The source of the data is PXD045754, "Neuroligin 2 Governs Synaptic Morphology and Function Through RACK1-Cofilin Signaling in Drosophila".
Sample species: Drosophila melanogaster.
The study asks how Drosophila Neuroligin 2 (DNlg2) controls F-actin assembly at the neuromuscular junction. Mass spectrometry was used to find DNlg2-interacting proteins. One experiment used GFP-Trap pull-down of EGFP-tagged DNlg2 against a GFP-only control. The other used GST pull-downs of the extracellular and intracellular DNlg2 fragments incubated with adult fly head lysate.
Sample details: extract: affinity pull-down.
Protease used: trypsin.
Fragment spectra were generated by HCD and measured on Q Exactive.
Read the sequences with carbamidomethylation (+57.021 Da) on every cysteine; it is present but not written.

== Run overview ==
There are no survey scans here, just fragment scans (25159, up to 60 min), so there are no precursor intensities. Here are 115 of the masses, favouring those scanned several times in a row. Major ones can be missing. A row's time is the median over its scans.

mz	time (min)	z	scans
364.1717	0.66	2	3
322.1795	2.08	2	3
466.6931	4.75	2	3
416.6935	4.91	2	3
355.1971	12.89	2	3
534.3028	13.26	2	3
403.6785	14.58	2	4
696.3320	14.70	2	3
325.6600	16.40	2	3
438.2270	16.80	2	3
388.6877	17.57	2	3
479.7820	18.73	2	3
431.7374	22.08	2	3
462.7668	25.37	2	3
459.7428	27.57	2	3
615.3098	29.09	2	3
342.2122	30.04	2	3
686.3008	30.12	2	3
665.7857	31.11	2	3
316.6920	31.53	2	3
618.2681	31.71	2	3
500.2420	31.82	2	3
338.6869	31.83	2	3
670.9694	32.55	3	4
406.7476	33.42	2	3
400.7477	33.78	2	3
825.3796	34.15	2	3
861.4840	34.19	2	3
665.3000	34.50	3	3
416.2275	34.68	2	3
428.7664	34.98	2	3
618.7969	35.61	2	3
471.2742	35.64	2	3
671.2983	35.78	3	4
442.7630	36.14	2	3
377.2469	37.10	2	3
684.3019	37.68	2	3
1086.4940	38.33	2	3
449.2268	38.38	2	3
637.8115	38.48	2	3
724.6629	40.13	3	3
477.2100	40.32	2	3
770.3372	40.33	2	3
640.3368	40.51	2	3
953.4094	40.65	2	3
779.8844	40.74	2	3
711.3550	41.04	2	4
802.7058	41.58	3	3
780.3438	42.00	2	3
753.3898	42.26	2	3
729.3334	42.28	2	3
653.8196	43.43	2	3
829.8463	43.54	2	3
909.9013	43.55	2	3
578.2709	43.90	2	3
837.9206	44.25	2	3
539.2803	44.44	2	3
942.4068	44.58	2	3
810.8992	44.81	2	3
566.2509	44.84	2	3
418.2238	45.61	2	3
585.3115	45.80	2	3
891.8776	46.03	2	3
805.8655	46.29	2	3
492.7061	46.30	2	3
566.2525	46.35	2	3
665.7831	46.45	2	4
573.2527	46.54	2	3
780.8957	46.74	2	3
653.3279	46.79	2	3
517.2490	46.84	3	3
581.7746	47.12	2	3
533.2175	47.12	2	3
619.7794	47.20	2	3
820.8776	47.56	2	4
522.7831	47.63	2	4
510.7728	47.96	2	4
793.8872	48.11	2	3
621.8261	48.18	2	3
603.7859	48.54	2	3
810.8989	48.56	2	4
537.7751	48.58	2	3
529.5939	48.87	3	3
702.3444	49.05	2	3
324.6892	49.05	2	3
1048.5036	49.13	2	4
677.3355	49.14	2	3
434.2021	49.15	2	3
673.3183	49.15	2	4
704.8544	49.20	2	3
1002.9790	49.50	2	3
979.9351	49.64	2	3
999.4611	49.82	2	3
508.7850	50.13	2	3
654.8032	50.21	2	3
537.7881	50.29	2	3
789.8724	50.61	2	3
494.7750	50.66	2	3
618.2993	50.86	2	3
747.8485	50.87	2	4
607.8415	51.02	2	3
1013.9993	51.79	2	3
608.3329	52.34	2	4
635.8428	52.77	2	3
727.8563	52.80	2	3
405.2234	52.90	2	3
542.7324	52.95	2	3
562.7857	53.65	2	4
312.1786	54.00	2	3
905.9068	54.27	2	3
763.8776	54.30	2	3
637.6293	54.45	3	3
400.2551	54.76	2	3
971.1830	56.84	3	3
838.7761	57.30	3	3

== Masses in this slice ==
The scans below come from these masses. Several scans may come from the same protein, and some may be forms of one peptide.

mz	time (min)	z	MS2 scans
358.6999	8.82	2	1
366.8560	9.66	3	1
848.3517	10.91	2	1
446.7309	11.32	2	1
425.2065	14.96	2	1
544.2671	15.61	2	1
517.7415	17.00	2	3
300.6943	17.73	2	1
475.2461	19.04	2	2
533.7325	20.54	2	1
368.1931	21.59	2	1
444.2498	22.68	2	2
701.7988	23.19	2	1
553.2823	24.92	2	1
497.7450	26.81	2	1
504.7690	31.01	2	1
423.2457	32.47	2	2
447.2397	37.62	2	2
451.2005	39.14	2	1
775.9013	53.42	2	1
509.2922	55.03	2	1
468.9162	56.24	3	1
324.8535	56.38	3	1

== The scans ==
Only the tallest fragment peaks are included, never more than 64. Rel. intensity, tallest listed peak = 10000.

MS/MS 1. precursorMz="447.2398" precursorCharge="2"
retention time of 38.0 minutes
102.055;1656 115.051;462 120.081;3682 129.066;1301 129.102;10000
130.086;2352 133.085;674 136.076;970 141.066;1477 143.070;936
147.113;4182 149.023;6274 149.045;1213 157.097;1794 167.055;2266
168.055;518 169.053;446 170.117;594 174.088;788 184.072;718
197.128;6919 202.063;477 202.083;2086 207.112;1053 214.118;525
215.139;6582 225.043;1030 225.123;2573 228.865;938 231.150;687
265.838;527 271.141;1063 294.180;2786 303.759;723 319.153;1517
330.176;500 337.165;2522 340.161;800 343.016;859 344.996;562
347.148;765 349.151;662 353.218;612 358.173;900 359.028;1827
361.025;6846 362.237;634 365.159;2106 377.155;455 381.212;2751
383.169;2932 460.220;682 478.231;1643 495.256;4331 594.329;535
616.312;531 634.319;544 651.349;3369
Interpreted peaks: a1 (102.06), immonium F (120.08), y1-H2O (129.10), y1-NH3 (130.09), y1 (147.11), a2 (215.14), b2-H2O (225.12), internal GVN (271.14), y2 (294.18), internal NSF (349.15), internal GVNS (358.17), y3 (381.21), y4-NH3 (478.23), y4 (495.26), y5 (594.33), y6-NH3 (634.32), y6 (651.35)
Assignment: ELGVNSFK
Confidence: almost certain
Competing matches: none found
Protein: dihydropyrimidinase (CRMP, D3YE81)

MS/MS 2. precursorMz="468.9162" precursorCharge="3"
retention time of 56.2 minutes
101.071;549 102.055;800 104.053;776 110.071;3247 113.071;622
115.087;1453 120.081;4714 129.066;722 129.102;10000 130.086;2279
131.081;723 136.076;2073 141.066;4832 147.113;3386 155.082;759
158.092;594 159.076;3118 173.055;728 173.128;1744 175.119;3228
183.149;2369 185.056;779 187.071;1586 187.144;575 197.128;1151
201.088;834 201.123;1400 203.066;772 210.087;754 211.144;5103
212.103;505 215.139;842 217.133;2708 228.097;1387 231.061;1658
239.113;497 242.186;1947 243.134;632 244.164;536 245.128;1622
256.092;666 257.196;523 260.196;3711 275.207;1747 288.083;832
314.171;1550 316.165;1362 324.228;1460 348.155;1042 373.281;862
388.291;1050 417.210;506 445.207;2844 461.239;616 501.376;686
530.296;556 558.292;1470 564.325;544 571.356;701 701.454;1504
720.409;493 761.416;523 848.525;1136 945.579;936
Interpreted peaks: immonium E (102.06), immonium F (120.08), y1-H2O (129.10), y1-NH3 (130.09), y1 (147.11), a2 (159.08), b2 (187.07), y2-H2O (257.20), y2 (275.21), internal DDG (288.08), internal AEI (314.17), internal PFA (316.17), internal FAE (348.16), y3 (388.29), internal TPFA (417.21), internal PFAE (445.21), internal FAEI (461.24), y4 (501.38), internal PFAEI (558.29), y6 (701.45), y7 (848.53), y8 (945.58)
Assignment: ADDGTPFAEILKK
Confidence: almost certain
Competing matches: none found
Protein: Fructose-bisphosphate aldolase (Ald1, P07764)

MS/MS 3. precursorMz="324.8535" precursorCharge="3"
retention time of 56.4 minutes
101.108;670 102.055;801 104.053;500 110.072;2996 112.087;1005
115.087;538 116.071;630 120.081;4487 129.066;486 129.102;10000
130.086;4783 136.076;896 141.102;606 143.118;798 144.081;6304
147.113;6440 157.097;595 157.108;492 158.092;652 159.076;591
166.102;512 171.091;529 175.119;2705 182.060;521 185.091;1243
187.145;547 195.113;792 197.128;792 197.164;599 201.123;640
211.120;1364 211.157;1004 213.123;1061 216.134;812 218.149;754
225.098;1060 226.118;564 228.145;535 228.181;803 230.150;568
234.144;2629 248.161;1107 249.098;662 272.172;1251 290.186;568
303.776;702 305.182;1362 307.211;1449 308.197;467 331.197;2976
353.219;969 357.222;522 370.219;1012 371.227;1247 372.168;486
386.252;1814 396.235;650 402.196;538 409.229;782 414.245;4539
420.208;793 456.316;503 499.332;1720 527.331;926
Interpreted peaks: immonium K (101.11), immonium R-NH3 (112.09), b2-NH3²⁺ (120.08), y1-H2O (129.10), y1-NH3 (130.09), y1 (147.11), y3-H2O²⁺ (157.10), y3²⁺ (166.10), y2-H2O (216.13), a2 (228.18), y2 (234.14), y3 (331.20), b3 (357.22), internal VTGL (371.23), a4 (386.25), b4-H2O (396.24), b4 (414.25), a5 (499.33), b5 (527.33)
Assignment: RVTGLDPSK
Confidence: almost certain
Competing matches: none found
Protein: Vitellogenin-1 (Yp1, P02843)

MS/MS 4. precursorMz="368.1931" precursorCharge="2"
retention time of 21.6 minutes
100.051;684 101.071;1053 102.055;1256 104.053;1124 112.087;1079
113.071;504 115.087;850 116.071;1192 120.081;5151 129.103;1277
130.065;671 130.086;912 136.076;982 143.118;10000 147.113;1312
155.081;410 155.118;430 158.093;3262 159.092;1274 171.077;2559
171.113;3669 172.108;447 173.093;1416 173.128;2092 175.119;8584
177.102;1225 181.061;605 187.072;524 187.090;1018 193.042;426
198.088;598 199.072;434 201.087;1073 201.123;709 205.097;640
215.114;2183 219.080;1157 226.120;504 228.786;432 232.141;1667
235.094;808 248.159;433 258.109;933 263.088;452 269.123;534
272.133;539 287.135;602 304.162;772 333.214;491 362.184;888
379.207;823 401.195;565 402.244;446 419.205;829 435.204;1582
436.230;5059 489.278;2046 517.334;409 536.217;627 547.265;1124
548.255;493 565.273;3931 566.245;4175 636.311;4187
Interpreted peaks: immonium E (102.06), immonium R-NH3 (112.09), immonium F (120.08), a2 (143.12), y1-NH3 (158.09), b2 (171.11), internal AE-CO (173.09), y1 (175.12), internal GF-CO (177.10), internal EG (187.07), internal AE (201.09), internal GF (205.10), y2-NH3 (215.11), y2 (232.14), internal AEG (258.11), y3-NH3 (362.18), y3 (379.21), y4-NH3 (419.21), y4 (436.23), y5-H2O (547.27), y5 (565.27), y6 (636.31)
Assignment: VAEGFGR
Confidence: almost certain
Competing matches: none found
Protein: dihydropyrimidinase (CRMP, D3YE81)

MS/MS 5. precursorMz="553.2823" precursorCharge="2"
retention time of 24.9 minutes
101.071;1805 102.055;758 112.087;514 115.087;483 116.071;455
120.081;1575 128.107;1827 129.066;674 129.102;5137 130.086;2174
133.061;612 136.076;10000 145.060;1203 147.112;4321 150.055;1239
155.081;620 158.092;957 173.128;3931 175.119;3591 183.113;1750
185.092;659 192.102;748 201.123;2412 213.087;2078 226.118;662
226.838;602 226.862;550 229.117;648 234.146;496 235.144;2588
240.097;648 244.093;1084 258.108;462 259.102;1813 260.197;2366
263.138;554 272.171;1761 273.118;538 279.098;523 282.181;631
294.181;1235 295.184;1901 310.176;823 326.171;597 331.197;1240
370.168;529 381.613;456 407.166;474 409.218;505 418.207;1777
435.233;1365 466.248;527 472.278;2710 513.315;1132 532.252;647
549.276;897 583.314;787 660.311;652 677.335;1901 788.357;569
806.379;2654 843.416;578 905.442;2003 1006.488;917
Interpreted peaks: immonium Q (101.07), immonium E (102.06), immonium R-NH3 (112.09), immonium Y (136.08), y1-NH3 (158.09), a2 (173.13), y1 (175.12), b2-H2O (183.11), b2 (201.12), b3-H2O (282.18), y3-NH3 (418.21), y3 (435.23), y4-NH3 (532.25), y4 (549.28), y5-NH3 (660.31), y5 (677.34), y6 (806.38), y7 (905.44), y8 (1006.49)
Assignment: VTVEQNPYR
Confidence: highly likely
Competing matches: none found
Protein: MIP14196p (nrm-RA, D2NUE2)

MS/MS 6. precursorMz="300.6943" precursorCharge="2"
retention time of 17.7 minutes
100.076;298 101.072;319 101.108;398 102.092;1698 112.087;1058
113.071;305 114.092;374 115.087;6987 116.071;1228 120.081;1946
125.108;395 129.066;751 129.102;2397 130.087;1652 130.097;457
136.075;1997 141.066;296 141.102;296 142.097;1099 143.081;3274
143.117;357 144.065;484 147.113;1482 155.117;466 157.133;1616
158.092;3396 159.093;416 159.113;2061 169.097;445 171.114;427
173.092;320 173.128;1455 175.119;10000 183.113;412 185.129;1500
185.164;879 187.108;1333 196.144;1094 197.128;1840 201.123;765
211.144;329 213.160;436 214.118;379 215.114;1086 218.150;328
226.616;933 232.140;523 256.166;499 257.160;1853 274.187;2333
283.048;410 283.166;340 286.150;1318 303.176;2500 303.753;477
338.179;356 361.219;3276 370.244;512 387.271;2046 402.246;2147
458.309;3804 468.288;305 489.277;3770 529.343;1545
Interpreted peaks: none made
Assignment: unidentified

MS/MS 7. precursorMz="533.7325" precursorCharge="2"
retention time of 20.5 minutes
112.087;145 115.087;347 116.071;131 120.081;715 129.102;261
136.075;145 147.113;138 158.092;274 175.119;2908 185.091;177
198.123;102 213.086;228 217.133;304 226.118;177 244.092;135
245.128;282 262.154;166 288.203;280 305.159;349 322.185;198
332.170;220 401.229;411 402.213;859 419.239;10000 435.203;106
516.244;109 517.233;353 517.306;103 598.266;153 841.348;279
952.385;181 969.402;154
Interpreted peaks: immonium R-NH3 (112.09), immonium Y (136.08), y1-NH3 (158.09), y1 (175.12), a2 (198.12), b2 (226.12), y3 (435.20), y4 (598.27), y6 (841.35), y7-NH3 (952.39), y7 (969.40)
Assignment: PQNEYMER
Confidence: almost certain
Competing matches: none found
Protein: Ribosome biogenesis protein NSA2 homolog (Ip259, O76994)

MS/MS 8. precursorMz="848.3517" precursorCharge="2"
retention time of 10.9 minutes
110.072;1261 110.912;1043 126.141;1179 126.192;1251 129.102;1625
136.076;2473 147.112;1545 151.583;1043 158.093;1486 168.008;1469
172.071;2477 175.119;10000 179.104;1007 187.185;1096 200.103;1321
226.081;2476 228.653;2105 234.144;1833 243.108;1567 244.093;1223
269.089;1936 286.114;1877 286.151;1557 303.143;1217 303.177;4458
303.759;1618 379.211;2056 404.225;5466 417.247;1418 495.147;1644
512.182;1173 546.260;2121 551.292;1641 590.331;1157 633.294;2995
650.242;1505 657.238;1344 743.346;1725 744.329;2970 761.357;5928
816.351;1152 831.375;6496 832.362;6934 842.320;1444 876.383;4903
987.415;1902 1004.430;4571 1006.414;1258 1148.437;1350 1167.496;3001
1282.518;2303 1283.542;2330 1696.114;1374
Interpreted peaks: immonium Y (136.08), y1-NH3 (158.09), b2 (172.07), y1 (175.12), internal NQ (243.11), internal QD (244.09), b3-NH3 (269.09), b3 (286.11), y2-NH3 (286.15), y2 (303.18), y4 (546.26), y5 (633.29), y6-H2O (743.35), y6-NH3 (744.33), y6 (761.36), y7 (876.38), y8-NH3 (987.42), y8 (1004.43), y9 (1167.50), y10 (1282.52)
Assignment: NGNQDYQDQSNEQR
Confidence: almost certain
Competing matches: none found
Protein: Vitellogenin-1 (Yp1, P02843)

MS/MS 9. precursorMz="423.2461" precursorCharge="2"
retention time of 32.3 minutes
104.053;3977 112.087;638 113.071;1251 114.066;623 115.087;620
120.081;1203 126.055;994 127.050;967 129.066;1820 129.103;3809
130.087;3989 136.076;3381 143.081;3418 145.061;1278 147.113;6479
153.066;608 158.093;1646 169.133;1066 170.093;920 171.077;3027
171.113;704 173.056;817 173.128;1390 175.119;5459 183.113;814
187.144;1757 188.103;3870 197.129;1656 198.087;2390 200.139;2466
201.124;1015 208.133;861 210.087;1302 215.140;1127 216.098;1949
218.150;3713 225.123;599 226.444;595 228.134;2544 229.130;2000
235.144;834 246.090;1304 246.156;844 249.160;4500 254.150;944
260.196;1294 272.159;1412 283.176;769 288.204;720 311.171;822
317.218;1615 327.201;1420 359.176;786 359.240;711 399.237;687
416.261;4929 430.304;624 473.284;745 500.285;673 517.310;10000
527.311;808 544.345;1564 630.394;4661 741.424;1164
Interpreted peaks: immonium R-NH3 (112.09), y1-NH3 (158.09), y1 (175.12), a2 (188.10), b2-H2O (198.09), b2 (216.10), y2-NH3 (229.13), y2 (246.16), internal LTG-H2O (254.15), internal LTG (272.16), b3-H2O (311.17), y3 (359.24), y4-NH3 (399.24), y4 (416.26), y5-NH3 (500.29), y5 (517.31), y6 (630.39)
Assignment: NTLTGLAR
Confidence: almost certain
Competing matches: none found
Protein: Vitellogenin-1 (Yp1, P02843)

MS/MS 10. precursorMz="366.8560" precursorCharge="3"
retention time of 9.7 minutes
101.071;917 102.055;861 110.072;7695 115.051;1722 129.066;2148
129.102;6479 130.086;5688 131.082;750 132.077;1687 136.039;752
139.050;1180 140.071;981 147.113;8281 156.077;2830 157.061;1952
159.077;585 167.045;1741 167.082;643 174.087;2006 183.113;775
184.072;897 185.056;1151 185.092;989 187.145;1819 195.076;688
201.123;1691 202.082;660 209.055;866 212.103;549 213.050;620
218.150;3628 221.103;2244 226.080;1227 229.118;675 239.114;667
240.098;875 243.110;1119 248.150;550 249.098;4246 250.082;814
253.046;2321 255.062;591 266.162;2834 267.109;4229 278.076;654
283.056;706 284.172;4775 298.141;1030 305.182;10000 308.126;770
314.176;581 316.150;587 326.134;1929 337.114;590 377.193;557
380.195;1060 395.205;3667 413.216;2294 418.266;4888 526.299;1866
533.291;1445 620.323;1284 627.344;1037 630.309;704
Interpreted peaks: immonium Q (101.07), immonium E (102.06), immonium H (110.07), y1-H2O (129.10), y1-NH3 (130.09), y1 (147.11), b2-NH3 (226.08), b2 (243.11), y2-H2O (266.16), y2 (284.17), y5²⁺ (314.18), internal IEH (380.20), y3-H2O (395.21), y3 (413.22), y4 (526.30), y5 (627.34)
Assignment: NQQTTIEHK
Confidence: almost certain
Competing matches: none found
Protein: Small ribosomal subunit protein eS7 (RpS7, Q9VA91)

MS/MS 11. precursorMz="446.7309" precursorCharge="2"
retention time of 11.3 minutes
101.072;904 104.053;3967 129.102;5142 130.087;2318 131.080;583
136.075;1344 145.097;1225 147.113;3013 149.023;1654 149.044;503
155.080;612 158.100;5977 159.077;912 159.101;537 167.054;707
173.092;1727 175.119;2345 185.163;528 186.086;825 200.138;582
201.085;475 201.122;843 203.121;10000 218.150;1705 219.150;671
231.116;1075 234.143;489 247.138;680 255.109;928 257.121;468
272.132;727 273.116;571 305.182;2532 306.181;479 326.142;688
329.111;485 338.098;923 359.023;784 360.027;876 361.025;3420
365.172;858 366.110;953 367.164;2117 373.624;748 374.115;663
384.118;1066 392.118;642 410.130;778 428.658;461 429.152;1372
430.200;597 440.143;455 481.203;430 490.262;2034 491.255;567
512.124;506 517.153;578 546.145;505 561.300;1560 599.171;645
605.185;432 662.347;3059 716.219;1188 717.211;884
Interpreted peaks: immonium Q (101.07), immonium M (104.05), y1-H2O (129.10), y1-NH3 (130.09), y1 (147.11), y2-H2O (200.14), y2-NH3 (201.12), a2 (203.12), y2 (218.15), b2 (231.12), y3 (305.18), y5 (490.26), y6 (561.30), y7 (662.35)
Assignment: MVTAGQSAK
Confidence: almost certain
Competing matches: none found
Protein: Fructose-bisphosphate aldolase (Ald1, P07764)

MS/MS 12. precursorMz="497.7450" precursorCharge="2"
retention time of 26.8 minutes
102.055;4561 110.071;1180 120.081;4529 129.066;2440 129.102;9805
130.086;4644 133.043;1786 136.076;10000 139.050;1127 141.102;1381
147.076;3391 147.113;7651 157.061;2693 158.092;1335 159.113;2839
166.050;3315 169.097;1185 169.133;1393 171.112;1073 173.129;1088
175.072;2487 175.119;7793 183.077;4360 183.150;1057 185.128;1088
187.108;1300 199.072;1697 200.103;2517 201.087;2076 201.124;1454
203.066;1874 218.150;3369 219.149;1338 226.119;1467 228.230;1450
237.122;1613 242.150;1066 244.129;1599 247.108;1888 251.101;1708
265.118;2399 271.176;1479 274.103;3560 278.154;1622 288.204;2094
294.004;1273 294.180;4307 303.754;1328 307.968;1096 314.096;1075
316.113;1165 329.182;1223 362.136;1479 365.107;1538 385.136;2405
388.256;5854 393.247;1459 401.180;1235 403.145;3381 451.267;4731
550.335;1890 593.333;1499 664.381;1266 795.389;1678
Interpreted peaks: immonium E (102.06), immonium F (120.08), y1-H2O (129.10), y1-NH3 (130.09), y1 (147.11), b2-NH3 (183.08), b2 (200.10), internal SDA (274.10), y2 (294.18), internal DAE (316.11), b4-NH3 (385.14), y3 (393.25), internal SDAE (403.15), y5 (593.33), y7 (795.39)
Assignment: AQSDAEVFK
Confidence: more likely than not
Competing matches: none found
Protein: Ribosome biogenesis protein NSA2 homolog (Ip259, O76994), if the peptide is right

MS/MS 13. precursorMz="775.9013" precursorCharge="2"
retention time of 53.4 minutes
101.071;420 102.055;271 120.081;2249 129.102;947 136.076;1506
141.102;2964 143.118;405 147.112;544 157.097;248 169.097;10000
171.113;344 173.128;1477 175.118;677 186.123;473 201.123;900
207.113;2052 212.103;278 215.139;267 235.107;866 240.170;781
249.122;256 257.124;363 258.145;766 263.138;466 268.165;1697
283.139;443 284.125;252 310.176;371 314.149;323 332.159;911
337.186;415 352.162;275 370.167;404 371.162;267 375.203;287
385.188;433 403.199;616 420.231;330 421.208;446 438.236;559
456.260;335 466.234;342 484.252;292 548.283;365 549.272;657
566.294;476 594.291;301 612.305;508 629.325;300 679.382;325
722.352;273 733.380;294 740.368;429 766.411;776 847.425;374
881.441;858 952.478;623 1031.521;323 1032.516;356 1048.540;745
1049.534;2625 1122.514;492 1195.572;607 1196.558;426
Interpreted peaks: immonium Q (101.07), immonium F (120.08), y1-H2O (129.10), immonium Y (136.08), y1 (147.11), a2 (207.11), b2 (235.11), internal PAV (268.17), internal PAN(+0.98) (284.13), y2 (310.18), b3-H2O (314.15), b3 (332.16), a4 (375.20), b4-H2O (385.19), b4 (403.20), y3-NH3 (421.21), y3 (438.24), b5-H2O (484.25), y4-H2O (548.28), y4-NH3 (549.27), y4 (566.29), y5 (679.38), y6 (766.41), y7 (881.44), y8 (952.48), y9-H2O (1031.52), y9-NH3 (1032.52), y9 (1049.53)
Assignment: SFPAVPAN(+0.98)SLQQYK
Confidence: highly likely
Competing matches: none found
Protein: Vitellogenin-1 (Yp1, P02843)

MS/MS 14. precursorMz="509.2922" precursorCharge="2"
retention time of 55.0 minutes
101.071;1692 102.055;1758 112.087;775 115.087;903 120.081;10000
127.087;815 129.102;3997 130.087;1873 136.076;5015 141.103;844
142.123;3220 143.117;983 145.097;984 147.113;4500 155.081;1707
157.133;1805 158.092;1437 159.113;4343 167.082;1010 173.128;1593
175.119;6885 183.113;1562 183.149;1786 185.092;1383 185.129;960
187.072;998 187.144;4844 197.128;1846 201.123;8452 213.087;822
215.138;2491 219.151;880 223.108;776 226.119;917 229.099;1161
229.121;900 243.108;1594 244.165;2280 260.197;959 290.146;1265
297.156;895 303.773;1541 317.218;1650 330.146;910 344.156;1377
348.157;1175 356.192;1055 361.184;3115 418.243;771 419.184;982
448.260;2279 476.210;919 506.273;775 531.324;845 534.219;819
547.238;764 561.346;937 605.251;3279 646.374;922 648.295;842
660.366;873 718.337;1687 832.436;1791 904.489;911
Interpreted peaks: immonium Q (101.07), y1-H2O (129.10), y1-NH3 (130.09), y1 (147.11), a2 (187.14), b2-H2O (197.13), b2 (215.14), y2 (260.20), y3 (317.22), y4 (448.26), y5 (561.35), y8 (904.49)
Assignment: ITNQLMGLK
Confidence: almost certain
Competing matches: none found
Protein: 26S proteasome non-ATPase regulatory subunit 7 (Rpn8, P26270)

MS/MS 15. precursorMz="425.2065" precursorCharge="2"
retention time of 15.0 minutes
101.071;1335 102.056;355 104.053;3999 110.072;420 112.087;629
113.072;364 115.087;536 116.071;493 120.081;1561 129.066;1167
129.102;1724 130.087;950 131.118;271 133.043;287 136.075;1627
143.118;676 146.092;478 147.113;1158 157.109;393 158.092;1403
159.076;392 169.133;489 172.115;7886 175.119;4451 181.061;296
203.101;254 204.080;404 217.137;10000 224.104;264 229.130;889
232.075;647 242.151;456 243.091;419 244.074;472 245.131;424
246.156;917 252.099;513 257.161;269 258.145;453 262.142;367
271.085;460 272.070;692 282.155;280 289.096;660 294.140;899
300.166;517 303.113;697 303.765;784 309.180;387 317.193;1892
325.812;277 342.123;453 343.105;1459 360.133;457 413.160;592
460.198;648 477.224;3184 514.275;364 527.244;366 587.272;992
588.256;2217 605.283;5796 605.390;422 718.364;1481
Interpreted peaks: immonium Q (101.07), immonium M (104.05), immonium R-NH3 (112.09), immonium C(cam) (133.04), y1-H2O (157.11), y1-NH3 (158.09), y1 (175.12), internal CA-CO (204.08), a2 (217.14), y2-NH3 (229.13), internal CA (232.08), internal IQ (242.15), b2 (245.13), y2 (246.16), internal QC (289.10), y3-NH3 (300.17), internal CAA (303.11), y3 (317.19), internal QCA (360.13), y4-NH3 (460.20), y4 (477.22), y5-NH3 (588.26), y5 (605.28), y6 (718.36)
Assignment: MIQCAAR
Confidence: almost certain
Competing matches: none found
Protein: Xanthine dehydrogenase (ry, P10351)

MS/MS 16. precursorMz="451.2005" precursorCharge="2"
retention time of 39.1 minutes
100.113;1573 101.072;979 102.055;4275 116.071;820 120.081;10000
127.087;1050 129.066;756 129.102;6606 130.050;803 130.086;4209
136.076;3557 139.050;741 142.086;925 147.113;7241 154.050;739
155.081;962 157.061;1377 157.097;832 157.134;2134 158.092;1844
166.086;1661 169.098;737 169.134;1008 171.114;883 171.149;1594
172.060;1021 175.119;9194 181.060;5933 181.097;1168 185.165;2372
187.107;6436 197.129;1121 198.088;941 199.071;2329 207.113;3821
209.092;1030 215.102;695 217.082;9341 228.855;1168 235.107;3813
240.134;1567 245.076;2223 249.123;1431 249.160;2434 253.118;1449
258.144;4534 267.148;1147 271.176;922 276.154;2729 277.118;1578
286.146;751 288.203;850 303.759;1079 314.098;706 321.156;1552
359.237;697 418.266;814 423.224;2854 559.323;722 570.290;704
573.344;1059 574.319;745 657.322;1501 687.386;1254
Interpreted peaks: immonium E (102.06), immonium F (120.08), y1-H2O (129.10), y1-NH3 (130.09), y1 (147.11), a2 (217.08), b2 (245.08), y2-H2O (258.14), y2 (276.15), b3-H2O (314.10), y3 (423.22), y4 (570.29), y5 (657.32)
Assignment: DESFFEK
Confidence: almost certain
Competing matches: none found
Protein: RH04289p (SdhC, Q8MYW1)

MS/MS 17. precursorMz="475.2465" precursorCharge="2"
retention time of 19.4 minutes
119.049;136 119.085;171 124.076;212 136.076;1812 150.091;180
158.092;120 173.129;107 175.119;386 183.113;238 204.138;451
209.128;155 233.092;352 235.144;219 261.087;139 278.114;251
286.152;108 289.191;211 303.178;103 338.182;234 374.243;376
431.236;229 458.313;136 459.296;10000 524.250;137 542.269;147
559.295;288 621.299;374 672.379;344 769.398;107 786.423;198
Interpreted peaks: immonium Y (136.08), y1-NH3 (158.09), y1 (175.12), b2-NH3 (261.09), b2 (278.11), y2-NH3 (286.15), y2 (303.18), y3 (431.24), y4-NH3 (542.27), y4 (559.30), y5 (672.38), y6-NH3 (769.40), y6 (786.42)
Assignment: YNLQQQR
Confidence: almost certain
Competing matches: none found
Protein: Vitellogenin-1 (Yp1, P02843)

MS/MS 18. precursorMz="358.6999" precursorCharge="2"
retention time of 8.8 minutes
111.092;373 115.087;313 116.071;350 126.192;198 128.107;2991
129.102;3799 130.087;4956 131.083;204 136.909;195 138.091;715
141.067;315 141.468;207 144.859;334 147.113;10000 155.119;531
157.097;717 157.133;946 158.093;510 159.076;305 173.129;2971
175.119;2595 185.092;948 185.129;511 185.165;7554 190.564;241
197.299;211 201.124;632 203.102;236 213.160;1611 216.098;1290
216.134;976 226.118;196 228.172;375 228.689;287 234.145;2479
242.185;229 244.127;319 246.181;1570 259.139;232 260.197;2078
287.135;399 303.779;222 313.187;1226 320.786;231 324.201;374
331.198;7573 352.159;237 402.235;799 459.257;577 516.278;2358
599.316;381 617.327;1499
Interpreted peaks: y1-H2O (129.10), y1-NH3 (130.09), internal TG-CO (131.08), internal TG-H2O (141.07), y1 (147.11), internal PS-CO (157.10), internal TG (159.08), a2 (173.13), internal PS (185.09), b2 (201.12), internal TGG (216.10), y2-H2O (216.13), internal GAP (226.12), y2 (234.15), internal TGGA (287.14), y3-H2O (313.19), y3 (331.20), y4 (402.24), y5 (459.26), y6 (516.28), y7-H2O (599.32), y7 (617.33)
Assignment: VTGGAPSK
Confidence: almost certain
Competing matches: none found
Protein: Large ribosomal subunit protein uL29 (RpL35-RA, C6SV02)

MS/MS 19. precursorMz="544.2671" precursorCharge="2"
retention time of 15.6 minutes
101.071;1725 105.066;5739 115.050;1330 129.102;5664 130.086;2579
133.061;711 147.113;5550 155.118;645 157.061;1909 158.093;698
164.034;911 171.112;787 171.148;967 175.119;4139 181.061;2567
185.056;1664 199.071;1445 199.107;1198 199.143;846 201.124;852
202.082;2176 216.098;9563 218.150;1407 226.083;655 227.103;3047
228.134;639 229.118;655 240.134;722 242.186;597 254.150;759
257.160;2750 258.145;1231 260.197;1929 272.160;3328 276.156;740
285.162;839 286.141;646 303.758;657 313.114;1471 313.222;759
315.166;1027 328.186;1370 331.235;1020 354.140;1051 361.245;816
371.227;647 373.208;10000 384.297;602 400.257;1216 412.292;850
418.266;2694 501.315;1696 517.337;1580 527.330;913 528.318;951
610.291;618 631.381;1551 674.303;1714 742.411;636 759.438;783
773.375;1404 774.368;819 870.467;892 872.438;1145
Interpreted peaks: immonium Q (101.07), y1-H2O (129.10), y1-NH3 (130.09), y1 (147.11), b2-NH3 (199.07), b2 (216.10), y2-H2O (258.15), y2 (276.16), internal VEG (286.14), b3 (315.17), internal VVE (328.19), y3 (373.21), y6 (674.30), y7 (773.38), y8 (872.44)
Assignment: SQVVEGDPEK
Confidence: almost certain
Competing matches: none found
Protein: Mitochondrial import inner membrane translocase subunit TIM44 (CG11779-RA, H5V8E8)
Probably mixed in: SNQQNVGTIK (2+), giving b2 (202.08), y2 (260.20), y3 (361.25), y4 (418.27), y5 (517.34), y6 (631.38), y7 (759.44)

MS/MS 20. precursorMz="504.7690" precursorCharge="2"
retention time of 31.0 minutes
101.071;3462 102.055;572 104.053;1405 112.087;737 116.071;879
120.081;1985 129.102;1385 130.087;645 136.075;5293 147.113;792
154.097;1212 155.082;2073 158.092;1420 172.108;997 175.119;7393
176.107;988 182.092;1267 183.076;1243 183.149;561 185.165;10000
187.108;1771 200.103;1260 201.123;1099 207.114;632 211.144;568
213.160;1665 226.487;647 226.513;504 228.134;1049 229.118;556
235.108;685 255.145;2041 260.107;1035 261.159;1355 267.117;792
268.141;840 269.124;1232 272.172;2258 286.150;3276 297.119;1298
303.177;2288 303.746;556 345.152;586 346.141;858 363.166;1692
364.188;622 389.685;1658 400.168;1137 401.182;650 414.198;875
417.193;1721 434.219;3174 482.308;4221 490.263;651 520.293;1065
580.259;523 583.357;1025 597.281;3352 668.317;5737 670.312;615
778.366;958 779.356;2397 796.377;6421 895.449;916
Interpreted peaks: immonium Q (101.07), immonium M (104.05), immonium R-NH3 (112.09), immonium Y (136.08), y1-NH3 (158.09), internal QA-CO (172.11), y1 (175.12), a2 (185.17), internal QA (200.10), internal AY-CO (207.11), b2 (213.16), internal VQ (228.13), internal AY (235.11), internal MQ (260.11), y2-NH3 (286.15), y2 (303.18), internal QAY (363.17), y3-NH3 (417.19), y3 (434.22), y4-NH3 (580.26), y4 (597.28), y5 (668.32), y6-NH3 (779.36), y6 (796.38), y7 (895.45)
Assignment: LVQAYMQR
Confidence: almost certain
Competing matches: none found
Protein: Vitellogenin-1 (Yp1, P02843)

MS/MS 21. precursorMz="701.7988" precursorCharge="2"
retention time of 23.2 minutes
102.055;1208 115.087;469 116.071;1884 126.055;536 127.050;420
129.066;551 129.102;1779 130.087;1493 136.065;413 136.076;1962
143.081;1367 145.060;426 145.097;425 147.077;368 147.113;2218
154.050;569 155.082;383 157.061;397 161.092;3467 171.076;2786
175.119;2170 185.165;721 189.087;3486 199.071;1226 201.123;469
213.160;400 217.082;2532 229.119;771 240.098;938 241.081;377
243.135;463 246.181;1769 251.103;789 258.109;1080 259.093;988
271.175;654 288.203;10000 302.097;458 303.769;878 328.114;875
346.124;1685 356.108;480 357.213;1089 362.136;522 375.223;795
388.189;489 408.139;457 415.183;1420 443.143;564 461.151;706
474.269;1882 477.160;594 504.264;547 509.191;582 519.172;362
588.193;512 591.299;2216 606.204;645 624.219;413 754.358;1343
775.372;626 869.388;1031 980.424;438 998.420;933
Interpreted peaks: immonium E (102.06), y1-H2O (129.10), y1-NH3 (130.09), immonium Y (136.08), y1 (147.11), a2 (161.09), b2-H2O (171.08), b2 (189.09), y2 (246.18), b3-H2O (258.11), internal SEE-H2O (328.11), internal SEE (346.12), y3-H2O (357.21), y3 (375.22), internal EDY (408.14), internal SEED (461.15), y4 (504.26), internal YSEE (509.19), y5 (591.30), y6 (754.36), y7 (869.39), y8-H2O (980.42), y8 (998.42)
Assignment: TSSEEDYSEEVK
Confidence: almost certain
Competing matches: none found
Protein: Vitellogenin-1 (Yp1, P02843)

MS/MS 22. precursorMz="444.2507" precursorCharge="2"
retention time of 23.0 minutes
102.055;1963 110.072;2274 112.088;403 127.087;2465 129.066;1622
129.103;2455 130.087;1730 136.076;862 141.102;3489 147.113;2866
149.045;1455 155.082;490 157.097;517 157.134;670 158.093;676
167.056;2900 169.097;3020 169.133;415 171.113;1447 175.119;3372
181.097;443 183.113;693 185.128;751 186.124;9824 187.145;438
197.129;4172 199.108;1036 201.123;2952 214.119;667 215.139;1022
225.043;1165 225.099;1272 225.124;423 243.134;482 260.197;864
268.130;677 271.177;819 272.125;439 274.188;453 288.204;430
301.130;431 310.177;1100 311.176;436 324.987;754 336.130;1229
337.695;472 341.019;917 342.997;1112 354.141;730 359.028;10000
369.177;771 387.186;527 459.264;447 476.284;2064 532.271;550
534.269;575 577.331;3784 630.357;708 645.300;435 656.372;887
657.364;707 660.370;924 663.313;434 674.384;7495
Interpreted peaks: immonium R-NH3 (112.09), y1-NH3 (158.09), y1 (175.12), a2 (186.12), b2 (214.12), y2-NH3 (271.18), y2 (288.20), y6²⁺ (337.70), internal PTST (387.19), y4 (476.28), y5 (577.33), y6-H2O (656.37), y6 (674.38)
Assignment: NVPTSTLR
Confidence: almost certain
Competing matches: none found
Protein: Cytochrome b-c1 complex subunit Rieske, mitochondrial (RFeSP, Q9VQ29)

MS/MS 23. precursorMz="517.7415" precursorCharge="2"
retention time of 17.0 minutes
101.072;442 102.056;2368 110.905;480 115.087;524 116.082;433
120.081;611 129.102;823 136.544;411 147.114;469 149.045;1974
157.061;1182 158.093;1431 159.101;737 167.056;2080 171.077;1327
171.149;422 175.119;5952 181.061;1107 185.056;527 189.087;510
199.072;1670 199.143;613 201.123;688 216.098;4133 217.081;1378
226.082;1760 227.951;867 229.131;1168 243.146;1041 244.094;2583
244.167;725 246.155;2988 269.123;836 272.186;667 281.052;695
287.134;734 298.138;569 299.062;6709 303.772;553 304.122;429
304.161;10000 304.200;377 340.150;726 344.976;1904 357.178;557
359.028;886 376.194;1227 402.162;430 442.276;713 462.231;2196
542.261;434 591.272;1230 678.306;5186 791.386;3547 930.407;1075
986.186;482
Interpreted peaks: immonium E (102.06), y1-NH3 (158.09), y1 (175.12), a2 (216.10), b2-H2O (226.08), y2-NH3 (229.13), b2 (244.09), y2 (246.16), y5-H2O²⁺ (287.13), b3-NH3 (340.15), b3 (357.18), y4 (462.23), y5 (591.27), y6 (678.31), y7 (791.39)
Assignment: NELSESEAR
Confidence: almost certain
Competing matches: none found
Protein: Dephospho-CoA kinase domain-containing protein (Dpck, Q8SWY7)

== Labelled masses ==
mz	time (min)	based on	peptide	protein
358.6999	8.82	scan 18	VTGGAPSK	RpL35-RA
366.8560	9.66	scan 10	NQQTTIEHK	RpS7
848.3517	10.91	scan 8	NGNQDYQDQSNEQR	Yp1
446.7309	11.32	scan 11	MVTAGQSAK	Ald1
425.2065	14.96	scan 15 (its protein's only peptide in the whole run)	MIQCAAR	ry (rests on one peptide)
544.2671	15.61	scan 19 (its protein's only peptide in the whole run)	SQVVEGDPEK	Mitochondrial import inner membrane translocase subunit TIM44 (H5V8E8) (rests on one peptide)
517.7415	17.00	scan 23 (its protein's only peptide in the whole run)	NELSESEAR	Dpck (rests on one peptide)
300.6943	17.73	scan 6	unlabelled	-
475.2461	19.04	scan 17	YNLQQQR	Yp1
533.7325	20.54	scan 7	PQNEYMER	Ip259
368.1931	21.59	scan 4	VAEGFGR	CRMP
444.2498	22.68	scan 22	NVPTSTLR	RFeSP
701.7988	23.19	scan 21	TSSEEDYSEEVK	Yp1
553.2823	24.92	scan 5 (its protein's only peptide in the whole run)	VTVEQNPYR	nrm-RA (rests on one peptide)
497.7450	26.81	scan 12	AQSDAEVFK (uncertain)	Ip259, if the peptide is right
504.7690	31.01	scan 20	LVQAYMQR	Yp1
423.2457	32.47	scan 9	NTLTGLAR	Yp1
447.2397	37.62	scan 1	ELGVNSFK	CRMP
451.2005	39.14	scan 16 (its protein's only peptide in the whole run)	DESFFEK	SdhC (rests on one peptide)
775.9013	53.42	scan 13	SFPAVPAN(+0.98)SLQQYK	Yp1
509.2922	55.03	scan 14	ITNQLMGLK	Rpn8
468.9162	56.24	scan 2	ADDGTPFAEILKK	Ald1
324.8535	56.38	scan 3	RVTGLDPSK	Yp1

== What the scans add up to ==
- Scans 1 and 4: 2 peptides of dihydropyrimidinase (CRMP, D3YE81). These scans cover residues 165-172 and 465-471 of its 589 residues.
- Scans 2 and 11: 2 peptides of Fructose-bisphosphate aldolase (Ald1, P07764). These scans cover residues 88-100 and 233-241 of its 361 residues.
- Scans 3, 8, 9, 13, 17, 20 and 21: 7 peptides of Vitellogenin-1 (Yp1, P02843). These scans cover residues 147-161, 166-179, 184-195, 278-286, 293-300 and 364-377 of its 439 residues.